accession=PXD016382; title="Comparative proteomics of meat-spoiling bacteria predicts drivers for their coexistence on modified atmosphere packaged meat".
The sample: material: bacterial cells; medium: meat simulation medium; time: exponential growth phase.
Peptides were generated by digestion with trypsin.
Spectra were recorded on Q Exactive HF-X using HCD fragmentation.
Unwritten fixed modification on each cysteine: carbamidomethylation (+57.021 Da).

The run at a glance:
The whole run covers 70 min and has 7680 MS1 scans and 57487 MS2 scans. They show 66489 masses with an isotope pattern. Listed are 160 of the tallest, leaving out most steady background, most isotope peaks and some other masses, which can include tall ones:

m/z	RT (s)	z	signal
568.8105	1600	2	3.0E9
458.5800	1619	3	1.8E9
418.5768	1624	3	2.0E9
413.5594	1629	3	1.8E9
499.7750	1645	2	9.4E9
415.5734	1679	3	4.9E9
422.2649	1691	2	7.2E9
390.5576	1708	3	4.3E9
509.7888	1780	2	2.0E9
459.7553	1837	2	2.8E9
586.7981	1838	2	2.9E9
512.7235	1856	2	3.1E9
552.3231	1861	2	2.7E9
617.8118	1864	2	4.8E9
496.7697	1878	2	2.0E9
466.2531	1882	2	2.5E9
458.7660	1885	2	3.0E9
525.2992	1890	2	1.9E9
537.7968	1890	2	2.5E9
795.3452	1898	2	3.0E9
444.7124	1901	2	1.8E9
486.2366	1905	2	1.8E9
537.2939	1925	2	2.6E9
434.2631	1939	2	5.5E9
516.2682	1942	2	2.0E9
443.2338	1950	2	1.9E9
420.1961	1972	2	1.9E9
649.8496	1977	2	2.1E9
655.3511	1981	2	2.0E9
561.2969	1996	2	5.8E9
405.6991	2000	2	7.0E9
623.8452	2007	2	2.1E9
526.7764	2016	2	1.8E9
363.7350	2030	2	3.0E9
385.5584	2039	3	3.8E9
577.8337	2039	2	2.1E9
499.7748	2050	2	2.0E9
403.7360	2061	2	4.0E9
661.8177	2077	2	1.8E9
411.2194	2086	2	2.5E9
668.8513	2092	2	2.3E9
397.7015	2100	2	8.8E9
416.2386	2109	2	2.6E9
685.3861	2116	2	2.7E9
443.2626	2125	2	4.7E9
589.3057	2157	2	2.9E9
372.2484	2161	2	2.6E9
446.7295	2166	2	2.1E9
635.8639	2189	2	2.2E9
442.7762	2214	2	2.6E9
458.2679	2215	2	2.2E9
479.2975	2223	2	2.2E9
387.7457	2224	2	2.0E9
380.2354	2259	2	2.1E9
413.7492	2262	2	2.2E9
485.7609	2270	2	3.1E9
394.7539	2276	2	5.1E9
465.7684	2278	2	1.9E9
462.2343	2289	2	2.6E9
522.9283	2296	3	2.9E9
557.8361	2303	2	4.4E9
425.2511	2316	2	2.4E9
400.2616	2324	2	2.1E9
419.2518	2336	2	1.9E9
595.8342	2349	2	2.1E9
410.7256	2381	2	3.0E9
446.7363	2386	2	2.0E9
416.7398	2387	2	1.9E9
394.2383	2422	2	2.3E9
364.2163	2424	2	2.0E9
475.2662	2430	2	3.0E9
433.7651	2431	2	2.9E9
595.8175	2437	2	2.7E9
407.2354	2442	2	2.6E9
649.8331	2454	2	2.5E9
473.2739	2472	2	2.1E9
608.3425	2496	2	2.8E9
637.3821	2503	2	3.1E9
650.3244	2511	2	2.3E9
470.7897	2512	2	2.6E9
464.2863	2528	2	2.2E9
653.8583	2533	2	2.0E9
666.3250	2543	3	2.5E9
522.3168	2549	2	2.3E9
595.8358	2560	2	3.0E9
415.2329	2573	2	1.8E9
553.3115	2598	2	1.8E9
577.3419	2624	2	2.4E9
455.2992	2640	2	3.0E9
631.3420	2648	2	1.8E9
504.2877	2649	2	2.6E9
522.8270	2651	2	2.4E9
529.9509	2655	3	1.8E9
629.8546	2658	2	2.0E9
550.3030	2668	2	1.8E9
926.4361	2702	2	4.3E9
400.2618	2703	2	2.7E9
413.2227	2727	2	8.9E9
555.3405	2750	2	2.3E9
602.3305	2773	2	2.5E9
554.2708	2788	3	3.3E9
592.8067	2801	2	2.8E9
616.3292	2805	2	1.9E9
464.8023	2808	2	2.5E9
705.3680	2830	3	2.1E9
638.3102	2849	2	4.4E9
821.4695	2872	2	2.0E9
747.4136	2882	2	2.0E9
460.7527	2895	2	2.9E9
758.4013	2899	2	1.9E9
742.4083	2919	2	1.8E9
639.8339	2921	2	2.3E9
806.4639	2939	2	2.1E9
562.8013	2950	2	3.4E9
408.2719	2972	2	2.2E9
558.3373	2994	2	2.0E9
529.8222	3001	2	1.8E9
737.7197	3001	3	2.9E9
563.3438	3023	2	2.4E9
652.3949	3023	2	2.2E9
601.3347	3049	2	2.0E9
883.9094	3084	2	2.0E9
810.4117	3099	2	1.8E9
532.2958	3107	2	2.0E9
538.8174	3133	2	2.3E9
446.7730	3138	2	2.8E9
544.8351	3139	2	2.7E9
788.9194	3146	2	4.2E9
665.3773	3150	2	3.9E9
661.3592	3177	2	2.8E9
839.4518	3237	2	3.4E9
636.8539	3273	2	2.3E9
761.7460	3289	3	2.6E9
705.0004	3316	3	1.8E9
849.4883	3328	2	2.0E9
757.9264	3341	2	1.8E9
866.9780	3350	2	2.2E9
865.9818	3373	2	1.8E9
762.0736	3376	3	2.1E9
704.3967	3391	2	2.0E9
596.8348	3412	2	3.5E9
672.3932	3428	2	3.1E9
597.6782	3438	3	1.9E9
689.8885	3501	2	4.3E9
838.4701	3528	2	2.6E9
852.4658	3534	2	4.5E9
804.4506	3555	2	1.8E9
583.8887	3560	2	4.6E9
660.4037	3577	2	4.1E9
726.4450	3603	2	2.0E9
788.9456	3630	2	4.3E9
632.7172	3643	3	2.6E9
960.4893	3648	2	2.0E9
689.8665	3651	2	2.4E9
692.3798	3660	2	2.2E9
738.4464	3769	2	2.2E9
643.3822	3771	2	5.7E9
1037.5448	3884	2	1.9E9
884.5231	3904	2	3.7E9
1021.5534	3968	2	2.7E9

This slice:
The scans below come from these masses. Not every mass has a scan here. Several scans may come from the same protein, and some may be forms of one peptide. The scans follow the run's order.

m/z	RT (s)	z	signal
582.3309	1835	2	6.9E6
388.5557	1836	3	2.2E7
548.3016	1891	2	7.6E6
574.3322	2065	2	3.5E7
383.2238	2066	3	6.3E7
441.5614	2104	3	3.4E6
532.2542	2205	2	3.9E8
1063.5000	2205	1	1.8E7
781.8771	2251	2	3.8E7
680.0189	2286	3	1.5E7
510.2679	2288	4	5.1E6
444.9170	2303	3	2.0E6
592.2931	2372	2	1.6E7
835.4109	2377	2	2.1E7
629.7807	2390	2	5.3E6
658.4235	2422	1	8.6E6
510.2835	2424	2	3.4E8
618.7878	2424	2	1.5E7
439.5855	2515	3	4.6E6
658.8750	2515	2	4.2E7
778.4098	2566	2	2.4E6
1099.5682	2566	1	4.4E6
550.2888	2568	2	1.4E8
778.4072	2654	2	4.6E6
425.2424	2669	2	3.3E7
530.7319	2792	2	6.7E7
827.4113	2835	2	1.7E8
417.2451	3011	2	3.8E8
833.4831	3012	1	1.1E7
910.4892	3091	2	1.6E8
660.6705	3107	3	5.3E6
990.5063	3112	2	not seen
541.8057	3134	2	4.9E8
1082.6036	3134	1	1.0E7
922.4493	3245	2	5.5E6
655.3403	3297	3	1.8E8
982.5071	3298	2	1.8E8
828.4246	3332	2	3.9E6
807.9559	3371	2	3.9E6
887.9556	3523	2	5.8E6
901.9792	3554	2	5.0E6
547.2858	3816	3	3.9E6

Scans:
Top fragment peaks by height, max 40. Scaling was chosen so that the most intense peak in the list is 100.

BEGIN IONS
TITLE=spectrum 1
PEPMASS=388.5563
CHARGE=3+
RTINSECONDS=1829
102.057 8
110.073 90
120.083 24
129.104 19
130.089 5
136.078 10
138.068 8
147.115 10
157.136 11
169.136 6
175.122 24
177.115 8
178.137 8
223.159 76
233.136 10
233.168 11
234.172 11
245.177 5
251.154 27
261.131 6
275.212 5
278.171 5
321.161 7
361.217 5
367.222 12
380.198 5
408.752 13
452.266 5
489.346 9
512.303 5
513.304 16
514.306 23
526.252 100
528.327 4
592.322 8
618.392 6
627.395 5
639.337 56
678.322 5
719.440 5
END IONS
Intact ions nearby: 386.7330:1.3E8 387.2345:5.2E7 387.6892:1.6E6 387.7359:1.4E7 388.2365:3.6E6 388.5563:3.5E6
Proposed sequence: M(ox)LSPTETLKK
Confidence: 0.90
Ion assignments: imm. E = 102.057, y1-H2O+ = 129.104, y1-NH3+ = 130.089, y1+ = 147.115, a2+ = 233.136, y4++ = 245.177, b2+ = 261.131, y2+ = 275.212, p-CH4SO+++ = 367.222, y7++ = 408.752, y8++ = 452.266, y4+ = 489.346, y5+ = 618.392, y6+ = 719.440

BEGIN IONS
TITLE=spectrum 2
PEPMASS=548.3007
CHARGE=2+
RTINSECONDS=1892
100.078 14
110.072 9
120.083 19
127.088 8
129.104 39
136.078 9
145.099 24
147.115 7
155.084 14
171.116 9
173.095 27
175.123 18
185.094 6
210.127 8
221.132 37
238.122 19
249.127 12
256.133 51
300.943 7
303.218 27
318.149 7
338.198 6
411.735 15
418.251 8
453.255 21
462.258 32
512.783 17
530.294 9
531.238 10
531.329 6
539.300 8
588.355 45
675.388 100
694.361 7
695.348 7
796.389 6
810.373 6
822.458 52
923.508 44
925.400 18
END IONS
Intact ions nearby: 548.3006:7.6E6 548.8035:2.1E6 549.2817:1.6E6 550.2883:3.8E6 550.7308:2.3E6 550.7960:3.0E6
Proposed sequence: ATTFSGLDRK
Confidence: 0.99
Ion assignments: imm. F = 120.083, y1-H2O+ = 129.104, a2+ = 145.099, y1+ = 147.115, b2-H2O+ = 155.084, internal GL = 171.116, b2+ = 173.095, internal TF-CO = 221.132, internal TF = 249.127, b3-H2O+ = 256.133, y2+ = 303.218, y6++ = 338.198, y7++ = 411.735, y3+ = 418.251, y8-H2O++ = 453.255, y8++ = 462.258, y9++ = 512.783, y4+ = 531.329, p-H2O++ = 539.300, y5+ = 588.355, y6+ = 675.388, y7+ = 822.458, y8+ = 923.508

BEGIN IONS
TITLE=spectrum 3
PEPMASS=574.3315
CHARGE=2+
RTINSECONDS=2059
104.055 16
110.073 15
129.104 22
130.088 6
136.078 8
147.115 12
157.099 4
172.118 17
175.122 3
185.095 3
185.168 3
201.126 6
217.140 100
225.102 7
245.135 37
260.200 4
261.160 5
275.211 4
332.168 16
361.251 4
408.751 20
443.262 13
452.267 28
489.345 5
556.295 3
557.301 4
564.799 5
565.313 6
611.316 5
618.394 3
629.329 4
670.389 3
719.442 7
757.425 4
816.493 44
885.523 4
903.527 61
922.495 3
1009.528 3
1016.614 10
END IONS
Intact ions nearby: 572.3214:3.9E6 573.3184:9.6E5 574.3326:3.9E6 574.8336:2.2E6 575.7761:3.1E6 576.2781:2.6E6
Relative to scan 1, the neutral mass is about 16.00 Da lighter. Shared peaks include scan 1's y1+, y2+, y4+, y5+, y6+, y7++ and y8++. Moved by the same mass: scan 1's b2+ to 245.135.
Proposed sequence: MLSPTETLKK
Confidence: 0.99
Ion assignments: imm. M = 104.055, y1-H2O+ = 129.104, y1-NH3+ = 130.088, y1+ = 147.115, internal SP-CO = 157.099, internal SP = 185.095, internal LS = 201.126, a2+ = 217.140, b2+ = 245.135, y2+ = 275.211, b3+ = 332.168, y7++ = 408.751, y8-H2O++ = 443.262, y8++ = 452.267, y4+ = 489.345, y5+ = 618.394, internal PTETLK = 670.389, y6+ = 719.442, y7+ = 816.493, y8-H2O+ = 885.523, y8+ = 903.527, y9+ = 1016.614

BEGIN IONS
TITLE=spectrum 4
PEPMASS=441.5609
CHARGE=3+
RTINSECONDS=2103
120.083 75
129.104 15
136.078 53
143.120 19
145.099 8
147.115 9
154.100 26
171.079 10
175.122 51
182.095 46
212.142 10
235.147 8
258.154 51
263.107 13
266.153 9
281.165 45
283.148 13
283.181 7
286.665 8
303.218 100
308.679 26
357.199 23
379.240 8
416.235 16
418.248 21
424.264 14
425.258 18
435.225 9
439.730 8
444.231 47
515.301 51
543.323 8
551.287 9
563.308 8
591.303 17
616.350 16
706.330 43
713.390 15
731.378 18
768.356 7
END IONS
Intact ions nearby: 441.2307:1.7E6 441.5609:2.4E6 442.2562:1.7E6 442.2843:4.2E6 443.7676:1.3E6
Proposed sequence: (pyro)-QAVYFDTPDKR
Confidence: 0.90
Ion assignments: imm. F = 120.083, imm. Y = 136.078, y1+ = 175.122, y4++ = 258.154, internal FD = 263.107, y2+ = 303.218, y5++ = 308.679, y3+ = 418.248, y7++ = 439.730, y4+ = 515.301, y5+ = 616.350, y6+ = 731.378

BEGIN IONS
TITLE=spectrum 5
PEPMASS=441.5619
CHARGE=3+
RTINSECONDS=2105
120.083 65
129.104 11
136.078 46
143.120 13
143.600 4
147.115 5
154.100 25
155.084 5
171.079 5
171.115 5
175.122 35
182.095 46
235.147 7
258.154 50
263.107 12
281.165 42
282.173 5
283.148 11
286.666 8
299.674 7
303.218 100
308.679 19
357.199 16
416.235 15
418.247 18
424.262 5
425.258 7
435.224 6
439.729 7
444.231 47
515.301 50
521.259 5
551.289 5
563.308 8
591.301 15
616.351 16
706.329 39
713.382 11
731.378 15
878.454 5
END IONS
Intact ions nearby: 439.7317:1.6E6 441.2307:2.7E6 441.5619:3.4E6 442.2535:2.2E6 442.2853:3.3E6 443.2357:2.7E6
Same precursor as scan 4 and at about the same time. Shared peaks include that scan's y2+, y3+, y4+, y4++, y5+, y5++, y6+ and y7++.
Proposed sequence: (pyro)-QAVYFDTPDKR
Confidence: 0.90
Ion assignments: imm. F = 120.083, imm. Y = 136.078, internal AV-CO = 143.120, y2-NH3++ = 143.600, a2+ = 155.084, internal AV = 171.115, y1+ = 175.122, y4++ = 258.154, internal FD = 263.107, y5-H2O++ = 299.674, y2+ = 303.218, y5++ = 308.679, y3+ = 418.247, y7++ = 439.729, y4+ = 515.301, y8++ = 521.259, y5+ = 616.351, y6+ = 731.378, y7+ = 878.454

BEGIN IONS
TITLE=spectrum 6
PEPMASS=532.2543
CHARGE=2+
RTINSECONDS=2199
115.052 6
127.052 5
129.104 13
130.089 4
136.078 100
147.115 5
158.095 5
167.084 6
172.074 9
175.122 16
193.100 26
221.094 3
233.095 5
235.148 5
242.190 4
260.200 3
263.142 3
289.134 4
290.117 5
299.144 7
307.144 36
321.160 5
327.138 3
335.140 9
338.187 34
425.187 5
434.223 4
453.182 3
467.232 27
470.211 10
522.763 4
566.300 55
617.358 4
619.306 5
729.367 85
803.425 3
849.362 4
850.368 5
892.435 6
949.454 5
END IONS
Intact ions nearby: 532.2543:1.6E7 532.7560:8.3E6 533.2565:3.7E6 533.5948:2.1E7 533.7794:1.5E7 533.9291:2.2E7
Proposed sequence: GGGYYVEYR
Confidence: 0.99
Ion assignments: b2+ = 115.052, imm. Y = 136.078, y1-NH3+ = 158.095, b3+ = 172.074, y1+ = 175.122, internal GY-CO = 193.100, internal GY = 221.094, internal YV-CO = 235.148, internal YV = 263.142, internal YY-CO = 299.144, a4+ = 307.144, y2-NH3+ = 321.160, internal YY = 327.138, b4+ = 335.140, y2+ = 338.187, y3+ = 467.232, y4+ = 566.300, y5+ = 729.367, y6+ = 892.435, y7+ = 949.454

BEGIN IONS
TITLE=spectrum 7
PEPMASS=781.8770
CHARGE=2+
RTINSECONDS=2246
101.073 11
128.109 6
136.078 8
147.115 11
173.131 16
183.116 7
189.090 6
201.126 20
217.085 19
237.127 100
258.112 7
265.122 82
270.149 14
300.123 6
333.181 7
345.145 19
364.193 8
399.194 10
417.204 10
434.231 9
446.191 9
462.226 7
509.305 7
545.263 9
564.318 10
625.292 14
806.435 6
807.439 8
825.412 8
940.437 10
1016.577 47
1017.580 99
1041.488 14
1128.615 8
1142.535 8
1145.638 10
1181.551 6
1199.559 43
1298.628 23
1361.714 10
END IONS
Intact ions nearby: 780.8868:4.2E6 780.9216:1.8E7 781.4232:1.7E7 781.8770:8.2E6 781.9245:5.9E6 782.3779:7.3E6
Proposed sequence: TYVGTTDTVYEADK
Confidence: 0.99
Ion assignments: imm. Y = 136.078, y1+ = 147.115, internal TD-CO = 189.090, internal TD = 217.085, a2+ = 237.127, b2+ = 265.122, y3+ = 333.181, b3+ = 364.193, y4+ = 462.226, y5+ = 625.292, y7+ = 825.412, y8+ = 940.437, y9+ = 1041.488, y10+ = 1142.535, y11-H2O+ = 1181.551, y11+ = 1199.559, y12+ = 1298.628
Probably co-isolated: VTSEQPLNETTTIK (2+), giving b2+ = 201.126, b4+ = 417.204, b5+ = 545.263, y7+ = 806.435, y9+ = 1016.577

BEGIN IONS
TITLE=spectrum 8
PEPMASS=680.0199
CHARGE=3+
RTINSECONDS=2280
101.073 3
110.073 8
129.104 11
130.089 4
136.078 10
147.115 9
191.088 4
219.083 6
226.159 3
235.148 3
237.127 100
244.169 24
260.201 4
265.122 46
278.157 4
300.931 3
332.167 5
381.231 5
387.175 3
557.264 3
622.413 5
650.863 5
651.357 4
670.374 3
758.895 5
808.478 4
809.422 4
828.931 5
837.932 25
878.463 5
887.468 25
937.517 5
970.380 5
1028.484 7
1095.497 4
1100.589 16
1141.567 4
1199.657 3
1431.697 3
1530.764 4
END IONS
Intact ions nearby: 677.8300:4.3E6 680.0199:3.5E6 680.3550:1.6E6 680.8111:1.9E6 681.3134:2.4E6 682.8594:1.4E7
Relative to scan 7, the neutral mass is about 475.30 Da heavier. Shared peaks include scan 7's b2+ and y1+. Shifted by that mass: scan 7's y3+ to 808.478 (y7+ here), y4+ to 937.517 (y8+ here), y5+ to 1100.589 (y9+ here).
Proposed sequence: TYVGTTDTVYEADKLHPK
Confidence: 0.99
Ion assignments: imm. H = 110.073, y1-H2O+ = 129.104, y1-NH3+ = 130.089, imm. Y = 136.078, y1+ = 147.115, y2-H2O+ = 226.159, a2+ = 237.127, y2+ = 244.169, b2+ = 265.122, y3+ = 381.231, y5+ = 622.413, y11++ = 650.863, y13++ = 758.895, y7+ = 808.478, y14++ = 809.422, y15-H2O++ = 828.931, y15++ = 837.932, y16-H2O++ = 878.463, y16++ = 887.468, y8+ = 937.517, y9+ = 1100.589, y10+ = 1199.657

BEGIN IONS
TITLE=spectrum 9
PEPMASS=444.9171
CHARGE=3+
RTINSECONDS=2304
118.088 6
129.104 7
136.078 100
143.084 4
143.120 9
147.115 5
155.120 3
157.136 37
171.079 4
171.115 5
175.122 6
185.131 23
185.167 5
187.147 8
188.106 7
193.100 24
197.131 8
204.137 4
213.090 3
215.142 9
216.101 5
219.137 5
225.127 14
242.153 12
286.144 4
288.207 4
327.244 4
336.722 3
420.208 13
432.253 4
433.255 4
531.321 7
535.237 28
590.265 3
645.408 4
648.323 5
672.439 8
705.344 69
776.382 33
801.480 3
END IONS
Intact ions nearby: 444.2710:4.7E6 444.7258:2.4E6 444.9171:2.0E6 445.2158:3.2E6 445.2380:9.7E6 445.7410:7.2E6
Proposed sequence: KM(ox)AENIVDVAVK
Confidence: 0.90
Ion assignments: y1+ = 147.115, y5+ = 531.321, b5+ = 590.265

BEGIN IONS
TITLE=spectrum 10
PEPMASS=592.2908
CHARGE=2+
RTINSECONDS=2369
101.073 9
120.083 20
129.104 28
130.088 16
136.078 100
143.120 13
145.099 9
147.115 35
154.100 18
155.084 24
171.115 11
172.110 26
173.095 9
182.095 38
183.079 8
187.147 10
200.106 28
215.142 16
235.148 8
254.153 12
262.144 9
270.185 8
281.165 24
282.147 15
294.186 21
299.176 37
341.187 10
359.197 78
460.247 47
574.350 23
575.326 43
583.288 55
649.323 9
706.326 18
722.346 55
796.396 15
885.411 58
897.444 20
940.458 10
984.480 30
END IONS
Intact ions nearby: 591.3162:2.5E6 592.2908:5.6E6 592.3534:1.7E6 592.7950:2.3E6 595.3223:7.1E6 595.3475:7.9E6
Proposed sequence: QAVYFDTPDK
Confidence: 0.90
Ion assignments: a1+ = 101.073, imm. F = 120.083, y1-H2O+ = 129.104, y1-NH3+ = 130.088, imm. Y = 136.078, internal AV-CO = 143.120, y1+ = 147.115, internal AV = 171.115, a2+ = 172.110, b2-H2O+ = 182.095, b2-NH3+ = 183.079, b2+ = 200.106, y2+ = 262.144, b3-H2O+ = 281.165, b3-NH3+ = 282.147, b3+ = 299.176, y3-H2O+ = 341.187, y3+ = 359.197, y4+ = 460.247, p-H2O++ = 583.288, b6-H2O+ = 706.326, y6+ = 722.346, y7+ = 885.411, y8+ = 984.480

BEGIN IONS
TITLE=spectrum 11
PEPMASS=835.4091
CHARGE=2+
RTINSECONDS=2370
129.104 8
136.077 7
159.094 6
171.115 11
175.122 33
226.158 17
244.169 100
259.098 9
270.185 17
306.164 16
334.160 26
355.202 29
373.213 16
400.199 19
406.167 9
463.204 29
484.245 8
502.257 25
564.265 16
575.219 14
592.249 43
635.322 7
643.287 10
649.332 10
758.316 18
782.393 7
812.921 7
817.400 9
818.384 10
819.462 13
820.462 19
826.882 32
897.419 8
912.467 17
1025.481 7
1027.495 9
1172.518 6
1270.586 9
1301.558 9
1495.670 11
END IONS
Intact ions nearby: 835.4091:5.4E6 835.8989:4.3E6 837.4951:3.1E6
Proposed sequence: VAVVEM(ox)QDFAGGTSSR
Confidence: 0.99
Ion assignments: b2+ = 171.115, y1+ = 175.122, b3+ = 270.185, y7+ = 635.322, y8+ = 782.393, y9+ = 897.419, y10+ = 1025.481, y11+ = 1172.518, y12+ = 1301.558
Probably co-isolated: RQDQDDAAVFAYDR (2+), giving b3+ = 400.199, b5+ = 643.287, b6+ = 758.316, y8+ = 912.467, y9+ = 1027.495, y11+ = 1270.586, b13+ = 1495.670

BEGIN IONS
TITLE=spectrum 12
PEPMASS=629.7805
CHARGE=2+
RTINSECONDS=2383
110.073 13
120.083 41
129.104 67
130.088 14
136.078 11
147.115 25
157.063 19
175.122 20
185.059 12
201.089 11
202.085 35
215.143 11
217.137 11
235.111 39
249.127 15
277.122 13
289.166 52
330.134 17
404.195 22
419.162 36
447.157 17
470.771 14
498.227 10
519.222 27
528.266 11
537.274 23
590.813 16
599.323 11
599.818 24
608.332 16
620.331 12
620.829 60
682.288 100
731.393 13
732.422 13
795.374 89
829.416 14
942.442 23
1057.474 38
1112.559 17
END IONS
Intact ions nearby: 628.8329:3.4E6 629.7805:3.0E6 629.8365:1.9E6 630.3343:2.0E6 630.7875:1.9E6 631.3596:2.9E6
Proposed sequence: SNN(deam)FIYDDNR
Confidence: 0.99
Ion assignments: imm. F = 120.083, imm. Y = 136.078, y1+ = 175.122, b2-NH3+ = 185.059, b2+ = 202.085, y2+ = 289.166, y3+ = 404.195, b4-NH3+ = 447.157, y4+ = 519.222, y5+ = 682.288, y6+ = 795.374, y7+ = 942.442, y8+ = 1057.474

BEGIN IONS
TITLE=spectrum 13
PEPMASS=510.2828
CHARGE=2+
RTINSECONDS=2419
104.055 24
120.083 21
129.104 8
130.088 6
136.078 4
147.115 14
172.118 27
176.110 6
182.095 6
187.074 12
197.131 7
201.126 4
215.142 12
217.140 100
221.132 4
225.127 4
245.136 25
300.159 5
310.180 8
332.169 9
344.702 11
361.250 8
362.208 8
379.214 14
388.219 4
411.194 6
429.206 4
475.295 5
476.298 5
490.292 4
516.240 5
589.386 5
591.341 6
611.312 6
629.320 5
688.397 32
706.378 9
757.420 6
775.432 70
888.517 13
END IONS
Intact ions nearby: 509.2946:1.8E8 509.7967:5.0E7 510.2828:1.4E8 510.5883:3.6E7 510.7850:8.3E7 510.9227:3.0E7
Relative to scan 3, this peptide measures about 128.10 Da lighter. The peaks in common include scan 3's b2+, b3+ and y1+. Shifted by that mass, divided by the ion's charge: scan 3's y4+ to 361.250 (y3+ here), y5+ to 490.292 (y4+ here), y6+ to 591.341 (y5+ here), y7+ to 688.397 (y6+ here), y7++ to 344.702 (y6++ here).
Proposed sequence: MLSPTETLK
Confidence: 0.99
Ion assignments: imm. M = 104.055, y1-H2O+ = 129.104, y1-NH3+ = 130.088, y1+ = 147.115, internal TL-H2O = 197.131, internal LS = 201.126, internal TL = 215.142, a2+ = 217.140, b2+ = 245.136, b3+ = 332.169, y6++ = 344.702, y3+ = 361.250, y7-H2O++ = 379.214, y7++ = 388.219, internal PTET = 429.206, y4+ = 490.292, y5+ = 591.341, y6+ = 688.397, y7-H2O+ = 757.420, y7+ = 775.432, y8+ = 888.517

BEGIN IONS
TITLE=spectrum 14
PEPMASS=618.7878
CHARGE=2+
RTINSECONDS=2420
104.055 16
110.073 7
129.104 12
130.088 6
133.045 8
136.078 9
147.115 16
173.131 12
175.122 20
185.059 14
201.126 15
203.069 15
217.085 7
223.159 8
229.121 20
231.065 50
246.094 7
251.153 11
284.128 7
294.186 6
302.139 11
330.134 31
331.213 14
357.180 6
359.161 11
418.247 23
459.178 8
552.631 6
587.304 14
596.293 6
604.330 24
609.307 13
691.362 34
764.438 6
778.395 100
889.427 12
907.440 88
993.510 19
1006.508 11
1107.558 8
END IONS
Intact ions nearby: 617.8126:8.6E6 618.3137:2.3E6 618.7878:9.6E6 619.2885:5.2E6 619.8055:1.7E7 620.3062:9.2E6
Proposed sequence: DDVESSWSGVR
Confidence: 0.99
Ion assignments: y1+ = 175.122, internal VE-CO = 201.126, a2+ = 203.069, internal ES = 217.085, internal VE = 229.121, b2+ = 231.065, a3+ = 302.139, b3+ = 330.134, y3+ = 331.213, y4+ = 418.247, b4+ = 459.178, y5-NH3+ = 587.304, y5+ = 604.330, y6+ = 691.362, y7+ = 778.395, y8-H2O+ = 889.427, y8+ = 907.440, y9+ = 1006.508

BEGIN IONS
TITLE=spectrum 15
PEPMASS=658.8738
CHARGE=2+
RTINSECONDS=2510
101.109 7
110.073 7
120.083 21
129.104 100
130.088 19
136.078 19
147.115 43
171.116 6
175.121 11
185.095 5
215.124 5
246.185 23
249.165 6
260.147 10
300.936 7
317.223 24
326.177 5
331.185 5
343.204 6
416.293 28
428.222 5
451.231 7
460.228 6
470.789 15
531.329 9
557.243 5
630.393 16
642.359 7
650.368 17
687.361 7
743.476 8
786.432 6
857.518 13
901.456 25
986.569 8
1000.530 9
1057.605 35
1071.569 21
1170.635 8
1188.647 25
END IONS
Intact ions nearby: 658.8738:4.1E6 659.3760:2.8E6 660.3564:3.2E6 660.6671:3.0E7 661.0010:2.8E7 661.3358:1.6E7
Proposed sequence: KMAENIVDVAVK
Confidence: 0.99
Ion assignments: a1+ = 101.109, y1-H2O+ = 129.104, y1-NH3+ = 130.088, y1+ = 147.115, internal VA = 171.116, y2+ = 246.185, b2+ = 260.147, y3+ = 317.223, b3+ = 331.185, y4+ = 416.293, internal AENI = 428.222, b8++ = 451.231, b4+ = 460.228, b5-NH3+ = 557.243, y6+ = 630.393, p-NH3++ = 650.368, b6+ = 687.361, y7+ = 743.476, b7+ = 786.432, y8+ = 857.518, b8+ = 901.456, y9+ = 986.569, b9+ = 1000.530, y10+ = 1057.605, b10+ = 1071.569, b11+ = 1170.635, y11+ = 1188.647

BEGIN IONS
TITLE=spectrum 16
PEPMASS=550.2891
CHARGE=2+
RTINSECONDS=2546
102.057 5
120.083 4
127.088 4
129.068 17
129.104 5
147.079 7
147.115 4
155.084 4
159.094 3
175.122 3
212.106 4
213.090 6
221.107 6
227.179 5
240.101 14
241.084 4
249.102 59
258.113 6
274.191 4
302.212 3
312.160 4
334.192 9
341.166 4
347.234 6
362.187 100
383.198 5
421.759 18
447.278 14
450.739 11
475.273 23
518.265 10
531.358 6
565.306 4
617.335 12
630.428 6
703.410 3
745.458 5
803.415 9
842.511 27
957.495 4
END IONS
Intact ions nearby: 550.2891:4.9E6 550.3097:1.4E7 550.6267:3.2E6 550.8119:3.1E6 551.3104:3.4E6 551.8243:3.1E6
Proposed sequence: AAGPWVDEVR
Confidence: 0.90
Ion assignments: imm. E = 102.057, imm. W = 159.094, y1+ = 175.122, y2+ = 274.191, y7++ = 450.739, y4+ = 518.265, y5+ = 617.335, y6+ = 803.415, y8+ = 957.495

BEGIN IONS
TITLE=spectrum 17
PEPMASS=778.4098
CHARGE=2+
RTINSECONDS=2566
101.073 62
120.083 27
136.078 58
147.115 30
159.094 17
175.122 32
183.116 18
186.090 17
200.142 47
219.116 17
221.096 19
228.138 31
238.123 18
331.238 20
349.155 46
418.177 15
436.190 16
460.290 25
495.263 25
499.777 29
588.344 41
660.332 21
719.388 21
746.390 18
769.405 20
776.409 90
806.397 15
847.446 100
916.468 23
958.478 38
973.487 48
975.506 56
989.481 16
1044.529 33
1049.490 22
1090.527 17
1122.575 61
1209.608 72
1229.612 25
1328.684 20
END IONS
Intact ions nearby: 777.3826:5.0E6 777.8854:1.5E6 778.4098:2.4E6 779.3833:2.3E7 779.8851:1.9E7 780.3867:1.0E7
Proposed sequence: QVVNAAGPW(ox)VDEVR
Confidence: 0.40
Also possible: other, 0.60
Ion assignments: a1+ = 101.073, imm. W = 159.094, y1+ = 175.122, a2+ = 200.142, b2+ = 228.138, b5-NH3+ = 495.263, b8-H2O+ = 719.388, p-H2O++ = 769.405, y7+ = 916.468, y8+ = 973.487, y9+ = 1044.529, y11+ = 1229.612, y12+ = 1328.684

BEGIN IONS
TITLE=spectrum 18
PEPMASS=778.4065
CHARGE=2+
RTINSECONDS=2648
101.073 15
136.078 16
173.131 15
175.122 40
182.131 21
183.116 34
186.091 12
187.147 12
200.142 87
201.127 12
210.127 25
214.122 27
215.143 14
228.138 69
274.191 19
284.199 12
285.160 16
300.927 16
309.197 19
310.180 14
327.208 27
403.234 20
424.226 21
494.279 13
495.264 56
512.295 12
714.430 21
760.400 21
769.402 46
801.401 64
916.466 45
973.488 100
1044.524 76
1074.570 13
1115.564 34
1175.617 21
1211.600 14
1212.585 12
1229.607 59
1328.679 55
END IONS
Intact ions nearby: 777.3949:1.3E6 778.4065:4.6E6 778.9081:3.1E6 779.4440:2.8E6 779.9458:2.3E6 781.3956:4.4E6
Proposed sequence: QVVNAAGPW(ox)VDEVR
Confidence: 0.70
Also possible: other, 0.30
Ion assignments: a1+ = 101.073, y1+ = 175.122, internal NA = 186.091, a2+ = 200.142, b2-H2O+ = 210.127, internal VN = 214.122, b2+ = 228.138, y2+ = 274.191, internal VNA = 285.160, b3-H2O+ = 309.197, b3-NH3+ = 310.180, b3+ = 327.208, y3+ = 403.234, b4-NH3+ = 424.226, b5-H2O+ = 494.279, b5-NH3+ = 495.264, b5+ = 512.295, p-H2O++ = 769.402, y6-H2O+ = 801.401, y7+ = 916.466, y8+ = 973.488, y9+ = 1044.524, y10+ = 1115.564, y11-H2O+ = 1211.600, y11-NH3+ = 1212.585, y11+ = 1229.607, y12+ = 1328.679

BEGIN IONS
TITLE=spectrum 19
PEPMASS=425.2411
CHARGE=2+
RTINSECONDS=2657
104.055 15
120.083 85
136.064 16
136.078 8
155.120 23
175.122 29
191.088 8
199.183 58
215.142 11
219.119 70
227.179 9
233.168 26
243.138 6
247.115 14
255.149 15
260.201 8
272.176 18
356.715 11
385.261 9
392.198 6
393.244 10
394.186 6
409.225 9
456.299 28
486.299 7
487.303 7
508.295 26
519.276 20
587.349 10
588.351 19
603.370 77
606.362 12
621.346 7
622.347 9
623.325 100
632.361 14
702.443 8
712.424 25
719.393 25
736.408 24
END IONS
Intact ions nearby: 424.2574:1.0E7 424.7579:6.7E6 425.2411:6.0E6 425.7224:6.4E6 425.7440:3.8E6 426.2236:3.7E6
Proposed sequence: M(ox)VFAIPR
Confidence: 0.99
Ion assignments: imm. M = 104.055, imm. F = 120.083, y1+ = 175.122, a2+ = 219.119, b2+ = 247.115, y2-NH3+ = 255.149, y2+ = 272.176, y3+ = 385.261, p-CH4SO++ = 393.244, b3+ = 394.186, y4+ = 456.299, y5+ = 603.370, y6+ = 702.443

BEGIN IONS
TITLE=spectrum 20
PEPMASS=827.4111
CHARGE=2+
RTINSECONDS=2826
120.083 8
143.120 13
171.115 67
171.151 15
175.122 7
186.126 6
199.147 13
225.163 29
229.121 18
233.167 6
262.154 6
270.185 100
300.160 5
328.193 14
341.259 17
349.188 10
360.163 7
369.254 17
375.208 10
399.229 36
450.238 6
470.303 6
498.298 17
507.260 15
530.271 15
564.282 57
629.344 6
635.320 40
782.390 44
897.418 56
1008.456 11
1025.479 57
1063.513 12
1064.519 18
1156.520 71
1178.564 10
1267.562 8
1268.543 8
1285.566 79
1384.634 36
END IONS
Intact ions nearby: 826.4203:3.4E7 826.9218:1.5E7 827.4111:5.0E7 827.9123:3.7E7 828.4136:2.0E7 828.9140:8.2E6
Compared with scan 11, this peptide measures about 16.00 Da lighter. Recurring here: that scan's b2+, b3+, y1+, y7+, y8+, y9+ and y10+. Shifted by that mass: that scan's y11+ to 1156.520, y12+ to 1285.566.
Proposed sequence: VAVVEMQDFAGGTSSR
Confidence: 0.99
Ion assignments: imm. F = 120.083, a2+ = 143.120, b2+ = 171.115, internal VV-CO = 171.151, y1+ = 175.122, internal VV = 199.147, internal VE = 229.121, y2+ = 262.154, b3+ = 270.185, internal VVE = 328.193, a4+ = 341.259, y3+ = 349.188, internal VEM = 360.163, b4+ = 369.254, internal AVVE = 399.229, y4+ = 450.238, a5+ = 470.303, b5+ = 498.298, y5+ = 507.260, y6+ = 564.282, b6+ = 629.344, y7+ = 635.320, y8+ = 782.390, y9+ = 897.418, y10-NH3+ = 1008.456, y10+ = 1025.479, y11+ = 1156.520, y12-H2O+ = 1267.562, y12-NH3+ = 1268.543, y12+ = 1285.566, y13+ = 1384.634

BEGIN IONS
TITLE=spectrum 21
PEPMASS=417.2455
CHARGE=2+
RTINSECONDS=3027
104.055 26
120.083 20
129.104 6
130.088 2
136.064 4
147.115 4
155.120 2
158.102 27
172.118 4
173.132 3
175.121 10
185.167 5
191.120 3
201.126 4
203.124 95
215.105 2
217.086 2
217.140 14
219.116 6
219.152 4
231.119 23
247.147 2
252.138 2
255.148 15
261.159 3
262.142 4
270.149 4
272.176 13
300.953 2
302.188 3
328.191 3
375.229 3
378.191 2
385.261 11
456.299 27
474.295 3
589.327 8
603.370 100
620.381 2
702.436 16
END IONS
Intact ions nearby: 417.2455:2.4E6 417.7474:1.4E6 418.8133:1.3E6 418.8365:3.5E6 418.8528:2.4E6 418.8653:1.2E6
Relative to scan 19, the neutral mass is about 15.99 Da lighter. The peaks in common include that scan's y1+, y2+, y3+, y4+, y5+ and y6+. Shifted by that mass: that scan's b2+ to 231.119, b3+ to 378.191.
Proposed sequence: MVFAIPR
Confidence: 0.99
Ion assignments: imm. M = 104.055, imm. F = 120.083, y1+ = 175.121, internal FA-CO = 191.120, a2+ = 203.124, internal FA = 219.116, internal VF-CO = 219.152, b2+ = 231.119, internal VF = 247.147, y2-NH3+ = 255.148, y2+ = 272.176, y5++ = 302.188, b3+ = 378.191, y3+ = 385.261, y4+ = 456.299, y5+ = 603.370, y6+ = 702.436

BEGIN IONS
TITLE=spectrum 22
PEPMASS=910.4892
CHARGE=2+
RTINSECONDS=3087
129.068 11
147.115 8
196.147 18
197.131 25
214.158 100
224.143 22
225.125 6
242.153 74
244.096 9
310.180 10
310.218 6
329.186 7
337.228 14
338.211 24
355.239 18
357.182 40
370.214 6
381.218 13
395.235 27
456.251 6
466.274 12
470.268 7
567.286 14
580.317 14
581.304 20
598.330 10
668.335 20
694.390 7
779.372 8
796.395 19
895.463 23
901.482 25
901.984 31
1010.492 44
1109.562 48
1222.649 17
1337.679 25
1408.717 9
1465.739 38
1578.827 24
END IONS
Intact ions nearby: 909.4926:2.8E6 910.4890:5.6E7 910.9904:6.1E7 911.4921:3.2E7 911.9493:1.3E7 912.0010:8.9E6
Proposed sequence: QIIGADIVDVQTGEAYK
Confidence: 0.99
Ion assignments: internal GA = 129.068, y1+ = 147.115, a2+ = 214.158, b2-H2O+ = 224.143, b2-NH3+ = 225.125, b2+ = 242.153, internal GAD = 244.096, y2+ = 310.180, internal VQT = 329.186, b3-H2O+ = 337.228, b3-NH3+ = 338.211, b3+ = 355.239, internal IGAD = 357.182, y3+ = 381.218, b4-NH3+ = 395.235, b5-NH3+ = 466.274, y5+ = 567.286, b6-H2O+ = 580.317, b6-NH3+ = 581.304, b6+ = 598.330, y6+ = 668.335, b7-NH3+ = 694.390, y7-NH3+ = 779.372, y7+ = 796.395, y8+ = 895.463, p-H2O++ = 901.482, p-H2O++ M+1 = 901.984, y9+ = 1010.492, y10+ = 1109.562, y11+ = 1222.649, y12+ = 1337.679, y13+ = 1408.717, y14+ = 1465.739, y15+ = 1578.827

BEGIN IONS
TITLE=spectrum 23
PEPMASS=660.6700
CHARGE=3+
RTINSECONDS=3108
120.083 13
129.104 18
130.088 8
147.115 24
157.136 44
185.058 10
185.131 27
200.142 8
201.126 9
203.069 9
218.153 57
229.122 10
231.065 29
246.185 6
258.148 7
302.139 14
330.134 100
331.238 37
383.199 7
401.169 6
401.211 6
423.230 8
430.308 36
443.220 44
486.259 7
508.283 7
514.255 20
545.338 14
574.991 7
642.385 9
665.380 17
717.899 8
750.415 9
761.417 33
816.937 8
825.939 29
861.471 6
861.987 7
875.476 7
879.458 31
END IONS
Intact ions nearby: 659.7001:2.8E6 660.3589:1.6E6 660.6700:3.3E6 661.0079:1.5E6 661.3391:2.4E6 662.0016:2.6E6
Proposed sequence: DDVESSW(ox)SGVRPLIFEK
Confidence: 0.35
Also possible: other, 0.65
Ion assignments: imm. F = 120.083, y1-H2O+ = 129.104, y1-NH3+ = 130.088, y1+ = 147.115, internal VE-CO = 201.126, a2+ = 203.069, internal VE = 229.122, b2+ = 231.065, y2-H2O+ = 258.148, a3+ = 302.139, b3+ = 330.134, y3+ = 423.230, y11-H2O++ = 665.380, y12++ = 717.899, y13++ = 761.417, y14-H2O++ = 816.937, y14++ = 825.939, y15++ = 875.476

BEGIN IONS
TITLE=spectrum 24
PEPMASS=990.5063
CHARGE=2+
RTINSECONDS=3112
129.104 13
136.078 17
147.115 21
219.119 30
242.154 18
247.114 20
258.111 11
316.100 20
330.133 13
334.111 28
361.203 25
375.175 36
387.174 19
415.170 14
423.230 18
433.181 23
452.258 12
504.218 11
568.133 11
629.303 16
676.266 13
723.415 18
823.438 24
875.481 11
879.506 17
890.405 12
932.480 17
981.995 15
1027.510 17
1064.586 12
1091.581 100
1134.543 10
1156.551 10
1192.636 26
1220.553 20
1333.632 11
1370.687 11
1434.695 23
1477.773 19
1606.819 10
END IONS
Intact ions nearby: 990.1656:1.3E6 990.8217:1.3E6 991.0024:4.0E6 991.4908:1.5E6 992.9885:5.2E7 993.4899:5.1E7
Proposed sequence: no confident match

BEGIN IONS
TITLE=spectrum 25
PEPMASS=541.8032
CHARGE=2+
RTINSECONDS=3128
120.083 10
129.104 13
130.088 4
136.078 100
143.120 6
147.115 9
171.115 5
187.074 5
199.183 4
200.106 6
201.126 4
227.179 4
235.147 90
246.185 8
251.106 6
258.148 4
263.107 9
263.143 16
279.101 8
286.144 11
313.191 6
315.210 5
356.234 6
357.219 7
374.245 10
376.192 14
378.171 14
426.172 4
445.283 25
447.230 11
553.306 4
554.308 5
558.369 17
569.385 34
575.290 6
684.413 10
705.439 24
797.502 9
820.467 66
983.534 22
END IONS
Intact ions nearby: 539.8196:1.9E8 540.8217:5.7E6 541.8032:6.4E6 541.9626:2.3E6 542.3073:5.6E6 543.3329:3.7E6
Proposed sequence: VYDFLAQVK
Confidence: 0.90
Ion assignments: imm. F = 120.083, y1-H2O+ = 129.104, y1-NH3+ = 130.088, imm. Y = 136.078, y1+ = 147.115, internal AQ = 200.106, a2+ = 235.147, y2+ = 246.185, internal YD-CO = 251.106, internal DF = 263.107, b2+ = 263.143, internal YD = 279.101, internal LAQ = 313.191, y3-H2O+ = 356.234, y3-NH3+ = 357.219, y3+ = 374.245, internal DFL = 376.192, b3+ = 378.171, internal YDF = 426.172, y4+ = 445.283, internal DFLA = 447.230, y5+ = 558.369, y6+ = 705.439, y7+ = 820.467, y8+ = 983.534

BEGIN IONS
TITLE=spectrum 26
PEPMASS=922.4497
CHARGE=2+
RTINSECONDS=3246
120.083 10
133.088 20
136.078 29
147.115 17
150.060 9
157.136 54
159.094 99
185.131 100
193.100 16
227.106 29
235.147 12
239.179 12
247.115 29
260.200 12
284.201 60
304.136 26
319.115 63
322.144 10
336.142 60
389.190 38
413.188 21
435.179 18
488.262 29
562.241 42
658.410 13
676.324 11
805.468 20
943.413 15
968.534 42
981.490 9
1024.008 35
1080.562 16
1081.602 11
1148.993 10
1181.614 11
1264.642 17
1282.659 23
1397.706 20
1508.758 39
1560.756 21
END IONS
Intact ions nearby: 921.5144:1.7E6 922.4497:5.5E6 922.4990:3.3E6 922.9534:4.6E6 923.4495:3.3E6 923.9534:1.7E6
Proposed sequence: AIVYENGPHVTTPEWM
Confidence: 0.99
Ion assignments: imm. Y = 136.078, y1+ = 150.060, a2+ = 157.136, imm. W = 159.094, b2+ = 185.131, internal PE = 227.106, b3+ = 284.201, y2+ = 336.142, internal PEW = 413.188, y4+ = 562.241, b9+ = 981.490, b10+ = 1080.562, b11+ = 1181.614, b12-H2O+ = 1264.642, b12+ = 1282.659, b14+ = 1508.758

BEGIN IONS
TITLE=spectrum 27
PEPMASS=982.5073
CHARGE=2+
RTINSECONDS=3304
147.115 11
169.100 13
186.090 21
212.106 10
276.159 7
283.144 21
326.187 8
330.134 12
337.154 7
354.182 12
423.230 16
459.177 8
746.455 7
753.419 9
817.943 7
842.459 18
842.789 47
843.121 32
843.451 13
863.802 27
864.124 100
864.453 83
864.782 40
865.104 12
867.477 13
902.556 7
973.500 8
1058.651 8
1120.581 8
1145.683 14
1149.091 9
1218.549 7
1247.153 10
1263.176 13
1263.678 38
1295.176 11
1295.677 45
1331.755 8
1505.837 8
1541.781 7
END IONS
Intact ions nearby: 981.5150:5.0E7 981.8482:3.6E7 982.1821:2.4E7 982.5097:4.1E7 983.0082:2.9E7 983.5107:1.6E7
Against scan 14, the neutral mass is about 727.44 Da heavier. Recurring here: scan 14's b3+ and b4+. Moved by the same mass: scan 14's y1+ to 902.556 (y7+ here), y3+ to 1058.651 (y9+ here), y4+ to 1145.683 (y10+ here), y5+ to 1331.755 (y11+ here), y7+ to 1505.837 (y13+ here).
Proposed sequence: DDVESSWSGVRPLIFEK
Confidence: 0.99
Ion assignments: y1+ = 147.115, y2+ = 276.159, b3+ = 330.134, y3+ = 423.230, b4+ = 459.177, y6+ = 746.455, y13++ = 753.419, y14++ = 817.943, y15++ = 867.477, y7+ = 902.556, p-H2O++ = 973.500, y9+ = 1058.651, y10+ = 1145.683, b11+ = 1218.549, y11+ = 1331.755, y13+ = 1505.837, b14+ = 1541.781

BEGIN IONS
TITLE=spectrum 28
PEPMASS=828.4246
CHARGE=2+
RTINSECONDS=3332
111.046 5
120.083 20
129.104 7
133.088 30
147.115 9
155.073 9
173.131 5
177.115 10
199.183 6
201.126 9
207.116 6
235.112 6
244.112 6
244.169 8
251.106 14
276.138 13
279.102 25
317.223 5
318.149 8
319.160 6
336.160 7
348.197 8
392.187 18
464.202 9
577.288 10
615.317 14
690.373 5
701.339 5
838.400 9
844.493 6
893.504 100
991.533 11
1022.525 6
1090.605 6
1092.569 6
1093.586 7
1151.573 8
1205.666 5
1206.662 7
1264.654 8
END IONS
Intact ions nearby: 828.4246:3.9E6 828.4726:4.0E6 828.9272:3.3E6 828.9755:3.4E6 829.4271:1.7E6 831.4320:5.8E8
Proposed sequence: DYIIEAIHYM(ox)FPK
Confidence: 0.99
Ion assignments: imm. F = 120.083, y1-H2O+ = 129.104, y1+ = 147.115, y2+ = 244.169, a2+ = 251.106, b2+ = 279.102, b3+ = 392.187, y5+ = 701.339, y6+ = 838.400, y8+ = 1022.525, y9+ = 1151.573, y10+ = 1264.654
Probably co-isolated: SLFAFVTFKPQNEK (2+), giving b2+ = 201.126, b3+ = 348.197, y5+ = 615.317, y8+ = 991.533, y9+ = 1090.605

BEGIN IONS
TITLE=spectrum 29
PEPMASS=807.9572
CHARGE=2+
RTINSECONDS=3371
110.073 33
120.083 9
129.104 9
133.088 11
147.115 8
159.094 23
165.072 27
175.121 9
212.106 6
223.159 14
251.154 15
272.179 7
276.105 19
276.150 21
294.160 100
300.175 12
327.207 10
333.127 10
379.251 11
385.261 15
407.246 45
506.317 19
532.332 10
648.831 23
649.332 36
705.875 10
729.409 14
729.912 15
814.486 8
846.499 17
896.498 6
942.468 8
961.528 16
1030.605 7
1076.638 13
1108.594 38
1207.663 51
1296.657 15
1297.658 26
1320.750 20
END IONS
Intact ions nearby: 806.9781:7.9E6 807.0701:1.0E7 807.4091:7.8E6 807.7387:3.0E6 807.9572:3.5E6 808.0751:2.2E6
Proposed sequence: GVHIVFDQSVFPLR picked at isotope +1
Confidence: 0.99
Ion assignments: imm. H = 110.073, imm. F = 120.083, a2+ = 129.104, y1+ = 175.121, internal HI-CO = 223.159, internal HI = 251.154, b3-H2O+ = 276.150, b3+ = 294.160, a4+ = 379.251, y3+ = 385.261, b4+ = 407.246, b5+ = 506.317, y4+ = 532.332, y12++ = 729.409, y12++ M+1 = 729.912, y7+ = 846.499, y8+ = 961.528, y9+ = 1108.594, y10+ = 1207.663, y11+ = 1320.750

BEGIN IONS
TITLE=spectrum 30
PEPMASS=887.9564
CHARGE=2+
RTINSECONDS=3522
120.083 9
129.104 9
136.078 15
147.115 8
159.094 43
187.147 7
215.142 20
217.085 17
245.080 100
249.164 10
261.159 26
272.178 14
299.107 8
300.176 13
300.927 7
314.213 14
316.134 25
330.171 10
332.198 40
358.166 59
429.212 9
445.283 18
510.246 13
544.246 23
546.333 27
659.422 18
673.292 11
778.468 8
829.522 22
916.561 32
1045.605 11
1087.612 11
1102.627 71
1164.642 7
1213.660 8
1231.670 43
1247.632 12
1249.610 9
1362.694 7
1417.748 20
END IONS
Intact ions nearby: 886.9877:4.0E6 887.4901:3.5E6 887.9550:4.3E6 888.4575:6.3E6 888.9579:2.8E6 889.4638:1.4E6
Proposed sequence: DEIWEGESGLLTIAGGK
Confidence: 0.99
Ion assignments: y1-H2O+ = 129.104, y1+ = 147.115, imm. W = 159.094, internal LT-CO = 187.147, internal LT = 215.142, a2+ = 217.085, b2+ = 245.080, y3+ = 261.159, internal IW-CO = 272.178, internal IW = 300.176, internal WE = 316.134, a3+ = 330.171, y4+ = 332.198, b3+ = 358.166, y5+ = 445.283, b4+ = 544.246, y6+ = 546.333, y7+ = 659.422, b5+ = 673.292, y9+ = 829.522, y10+ = 916.561, y11+ = 1045.605, y12+ = 1102.627, y13-H2O+ = 1213.660, y13+ = 1231.670, y14+ = 1417.748

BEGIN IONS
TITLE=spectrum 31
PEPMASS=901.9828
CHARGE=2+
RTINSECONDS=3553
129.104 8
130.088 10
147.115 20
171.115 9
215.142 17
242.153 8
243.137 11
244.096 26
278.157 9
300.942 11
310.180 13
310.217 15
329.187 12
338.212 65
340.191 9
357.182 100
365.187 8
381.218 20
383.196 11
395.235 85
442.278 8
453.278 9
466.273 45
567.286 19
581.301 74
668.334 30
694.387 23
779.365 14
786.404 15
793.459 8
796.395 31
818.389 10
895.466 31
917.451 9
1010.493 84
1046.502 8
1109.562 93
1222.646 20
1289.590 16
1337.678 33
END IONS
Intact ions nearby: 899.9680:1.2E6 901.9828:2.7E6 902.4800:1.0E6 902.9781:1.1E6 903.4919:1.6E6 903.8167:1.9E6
Compared with scan 22, the neutral mass is about 17.01 Da lighter. Shared peaks include that scan's y5+, y6+, y7+, y8+, y9+, y10+, y11+ and y12+.
Proposed sequence: (pyro)-QIIGADIVDVQTGEAYK
Confidence: 0.90
Ion assignments: y1-H2O+ = 129.104, y1-NH3+ = 130.088, y1+ = 147.115, internal IG = 171.115, internal IGA = 242.153, internal GAD = 244.096, y2+ = 310.180, a3+ = 310.217, internal VQT = 329.187, b3+ = 338.212, internal IGAD = 357.182, y3+ = 381.218, b4+ = 395.235, b5+ = 466.273, y5+ = 567.286, b6+ = 581.301, y6+ = 668.334, b7+ = 694.387, y7-NH3+ = 779.365, b8+ = 793.459, y7+ = 796.395, y8+ = 895.466, y9+ = 1010.493, y10+ = 1109.562, y11+ = 1222.646, y12+ = 1337.678
Probably co-isolated: ELTGLDQEVYDYVMK (2+), giving b2+ = 243.137, y2+ = 278.157, y6+ = 818.389, y7+ = 917.451, y8+ = 1046.502, y10+ = 1289.590

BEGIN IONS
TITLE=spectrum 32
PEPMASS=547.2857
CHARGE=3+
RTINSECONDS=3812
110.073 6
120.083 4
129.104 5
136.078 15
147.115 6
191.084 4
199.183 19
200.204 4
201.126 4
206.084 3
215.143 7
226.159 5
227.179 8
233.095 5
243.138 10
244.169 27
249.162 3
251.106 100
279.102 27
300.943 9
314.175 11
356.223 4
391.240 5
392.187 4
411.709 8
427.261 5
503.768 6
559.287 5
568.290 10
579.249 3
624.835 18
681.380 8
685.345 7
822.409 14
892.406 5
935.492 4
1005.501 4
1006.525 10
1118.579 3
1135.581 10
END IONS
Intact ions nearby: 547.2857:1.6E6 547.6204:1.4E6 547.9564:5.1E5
Relative to scan 28, this peptide measures about 16.00 Da lighter. The peaks in common include scan 28's b2+, b3+, y1+ and y2+. Shifted by that mass: that scan's y5+ to 685.345, y6+ to 822.409, y8+ to 1006.525, y9+ to 1135.581.
Proposed sequence: DYIIEAIHYMFPK
Confidence: 0.99
Ion assignments: imm. H = 110.073, imm. F = 120.083, y1-H2O+ = 129.104, imm. Y = 136.078, y1+ = 147.115, internal II-CO = 199.183, internal IE-CO = 215.143, y2-H2O+ = 226.159, internal II = 227.179, internal IE = 243.138, y2+ = 244.169, a2+ = 251.106, b2+ = 279.102, internal IEA = 314.175, internal IIE = 356.223, y3+ = 391.240, b3+ = 392.187, y6++ = 411.709, internal IIEA = 427.261, y8++ = 503.768, y9-H2O++ = 559.287, y9++ = 568.290, internal HYMF = 579.249, y10++ = 624.835, y11++ = 681.380, y5+ = 685.345, y6+ = 822.409, y7+ = 935.492, y8+ = 1006.525, b9+ = 1118.579, y9+ = 1135.581

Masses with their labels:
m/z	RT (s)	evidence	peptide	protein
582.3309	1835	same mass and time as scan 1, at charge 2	M(ox)LSPTETLKK	glpD
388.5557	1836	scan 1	M(ox)LSPTETLKK	glpD
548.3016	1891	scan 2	ATTFSGLDRK	glpD
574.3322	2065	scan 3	MLSPTETLKK	glpD
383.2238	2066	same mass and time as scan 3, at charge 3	MLSPTETLKK	glpD
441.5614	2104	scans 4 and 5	(pyro)-QAVYFDTPDKR	glpD
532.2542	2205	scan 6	GGGYYVEYR	glpD
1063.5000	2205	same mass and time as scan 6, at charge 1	GGGYYVEYR	glpD
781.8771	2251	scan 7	TYVGTTDTVYEADK	glpD
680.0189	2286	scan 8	TYVGTTDTVYEADKLHPK	glpD
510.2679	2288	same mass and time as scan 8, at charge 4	TYVGTTDTVYEADKLHPK	glpD
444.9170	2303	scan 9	KM(ox)AENIVDVAVK	glpD
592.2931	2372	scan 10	QAVYFDTPDK	glpD
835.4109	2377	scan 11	VAVVEM(ox)QDFAGGTSSR	glpD
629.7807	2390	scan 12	SNN(deam)FIYDDNR	glpD
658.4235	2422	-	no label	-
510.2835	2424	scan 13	MLSPTETLK	glpD
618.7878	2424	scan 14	DDVESSWSGVR	glpD
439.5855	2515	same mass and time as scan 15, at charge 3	KMAENIVDVAVK	glpD
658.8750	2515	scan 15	KMAENIVDVAVK	glpD
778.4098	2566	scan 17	QVVNAAGPW(ox)VDEVR (only a guess)	glpD, if the peptide is right
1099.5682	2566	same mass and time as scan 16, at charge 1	AAGPWVDEVR	glpD
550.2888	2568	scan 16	AAGPWVDEVR	glpD
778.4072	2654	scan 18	QVVNAAGPW(ox)VDEVR (uncertain)	glpD, if the peptide is right
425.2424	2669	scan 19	M(ox)VFAIPR	glpD
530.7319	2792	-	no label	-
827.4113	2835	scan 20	VAVVEMQDFAGGTSSR	glpD
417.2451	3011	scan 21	MVFAIPR	glpD
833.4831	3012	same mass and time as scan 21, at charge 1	MVFAIPR	glpD
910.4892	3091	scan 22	QIIGADIVDVQTGEAYK	glpD
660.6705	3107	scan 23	DDVESSW(ox)SGVRPLIFEK (only a guess)	glpD, if the peptide is right
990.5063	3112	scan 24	no label	-
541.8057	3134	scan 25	VYDFLAQVK	glpD
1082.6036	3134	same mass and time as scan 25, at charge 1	VYDFLAQVK	glpD
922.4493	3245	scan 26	AIVYENGPHVTTPEWM	glpD
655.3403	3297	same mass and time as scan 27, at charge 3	DDVESSWSGVRPLIFEK	glpD
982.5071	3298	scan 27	DDVESSWSGVRPLIFEK	glpD
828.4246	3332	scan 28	DYIIEAIHYM(ox)FPK	glpD
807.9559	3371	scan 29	GVHIVFDQSVFPLR picked at isotope +1	glpD
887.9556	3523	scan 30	DEIWEGESGLLTIAGGK	glpD
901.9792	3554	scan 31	(pyro)-QIIGADIVDVQTGEAYK	glpD
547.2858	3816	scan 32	DYIIEAIHYMFPK	glpD

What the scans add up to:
- Scans 1, 2, 3, 4, 5, 6, 7, 8, 9, 10, 11, 12, 13, 14, 15, 16, 19, 20, 21, 22, 25, 26, 27, 28, 29, 30, 31 and 32: 21 peptides of Glycerol-3-phosphate dehydrogenase (glpD, A0A2X0PVG8). These scans cover residues 2-11, 47-62, 90-105, 126-134, 141-150, 161-169, 196-222, 231-240, 256-287, 291-308, 315-327, 333-349, 360-376 and 382-393 of its 550 residues. Scans 17, 18 and 23 may belong here too.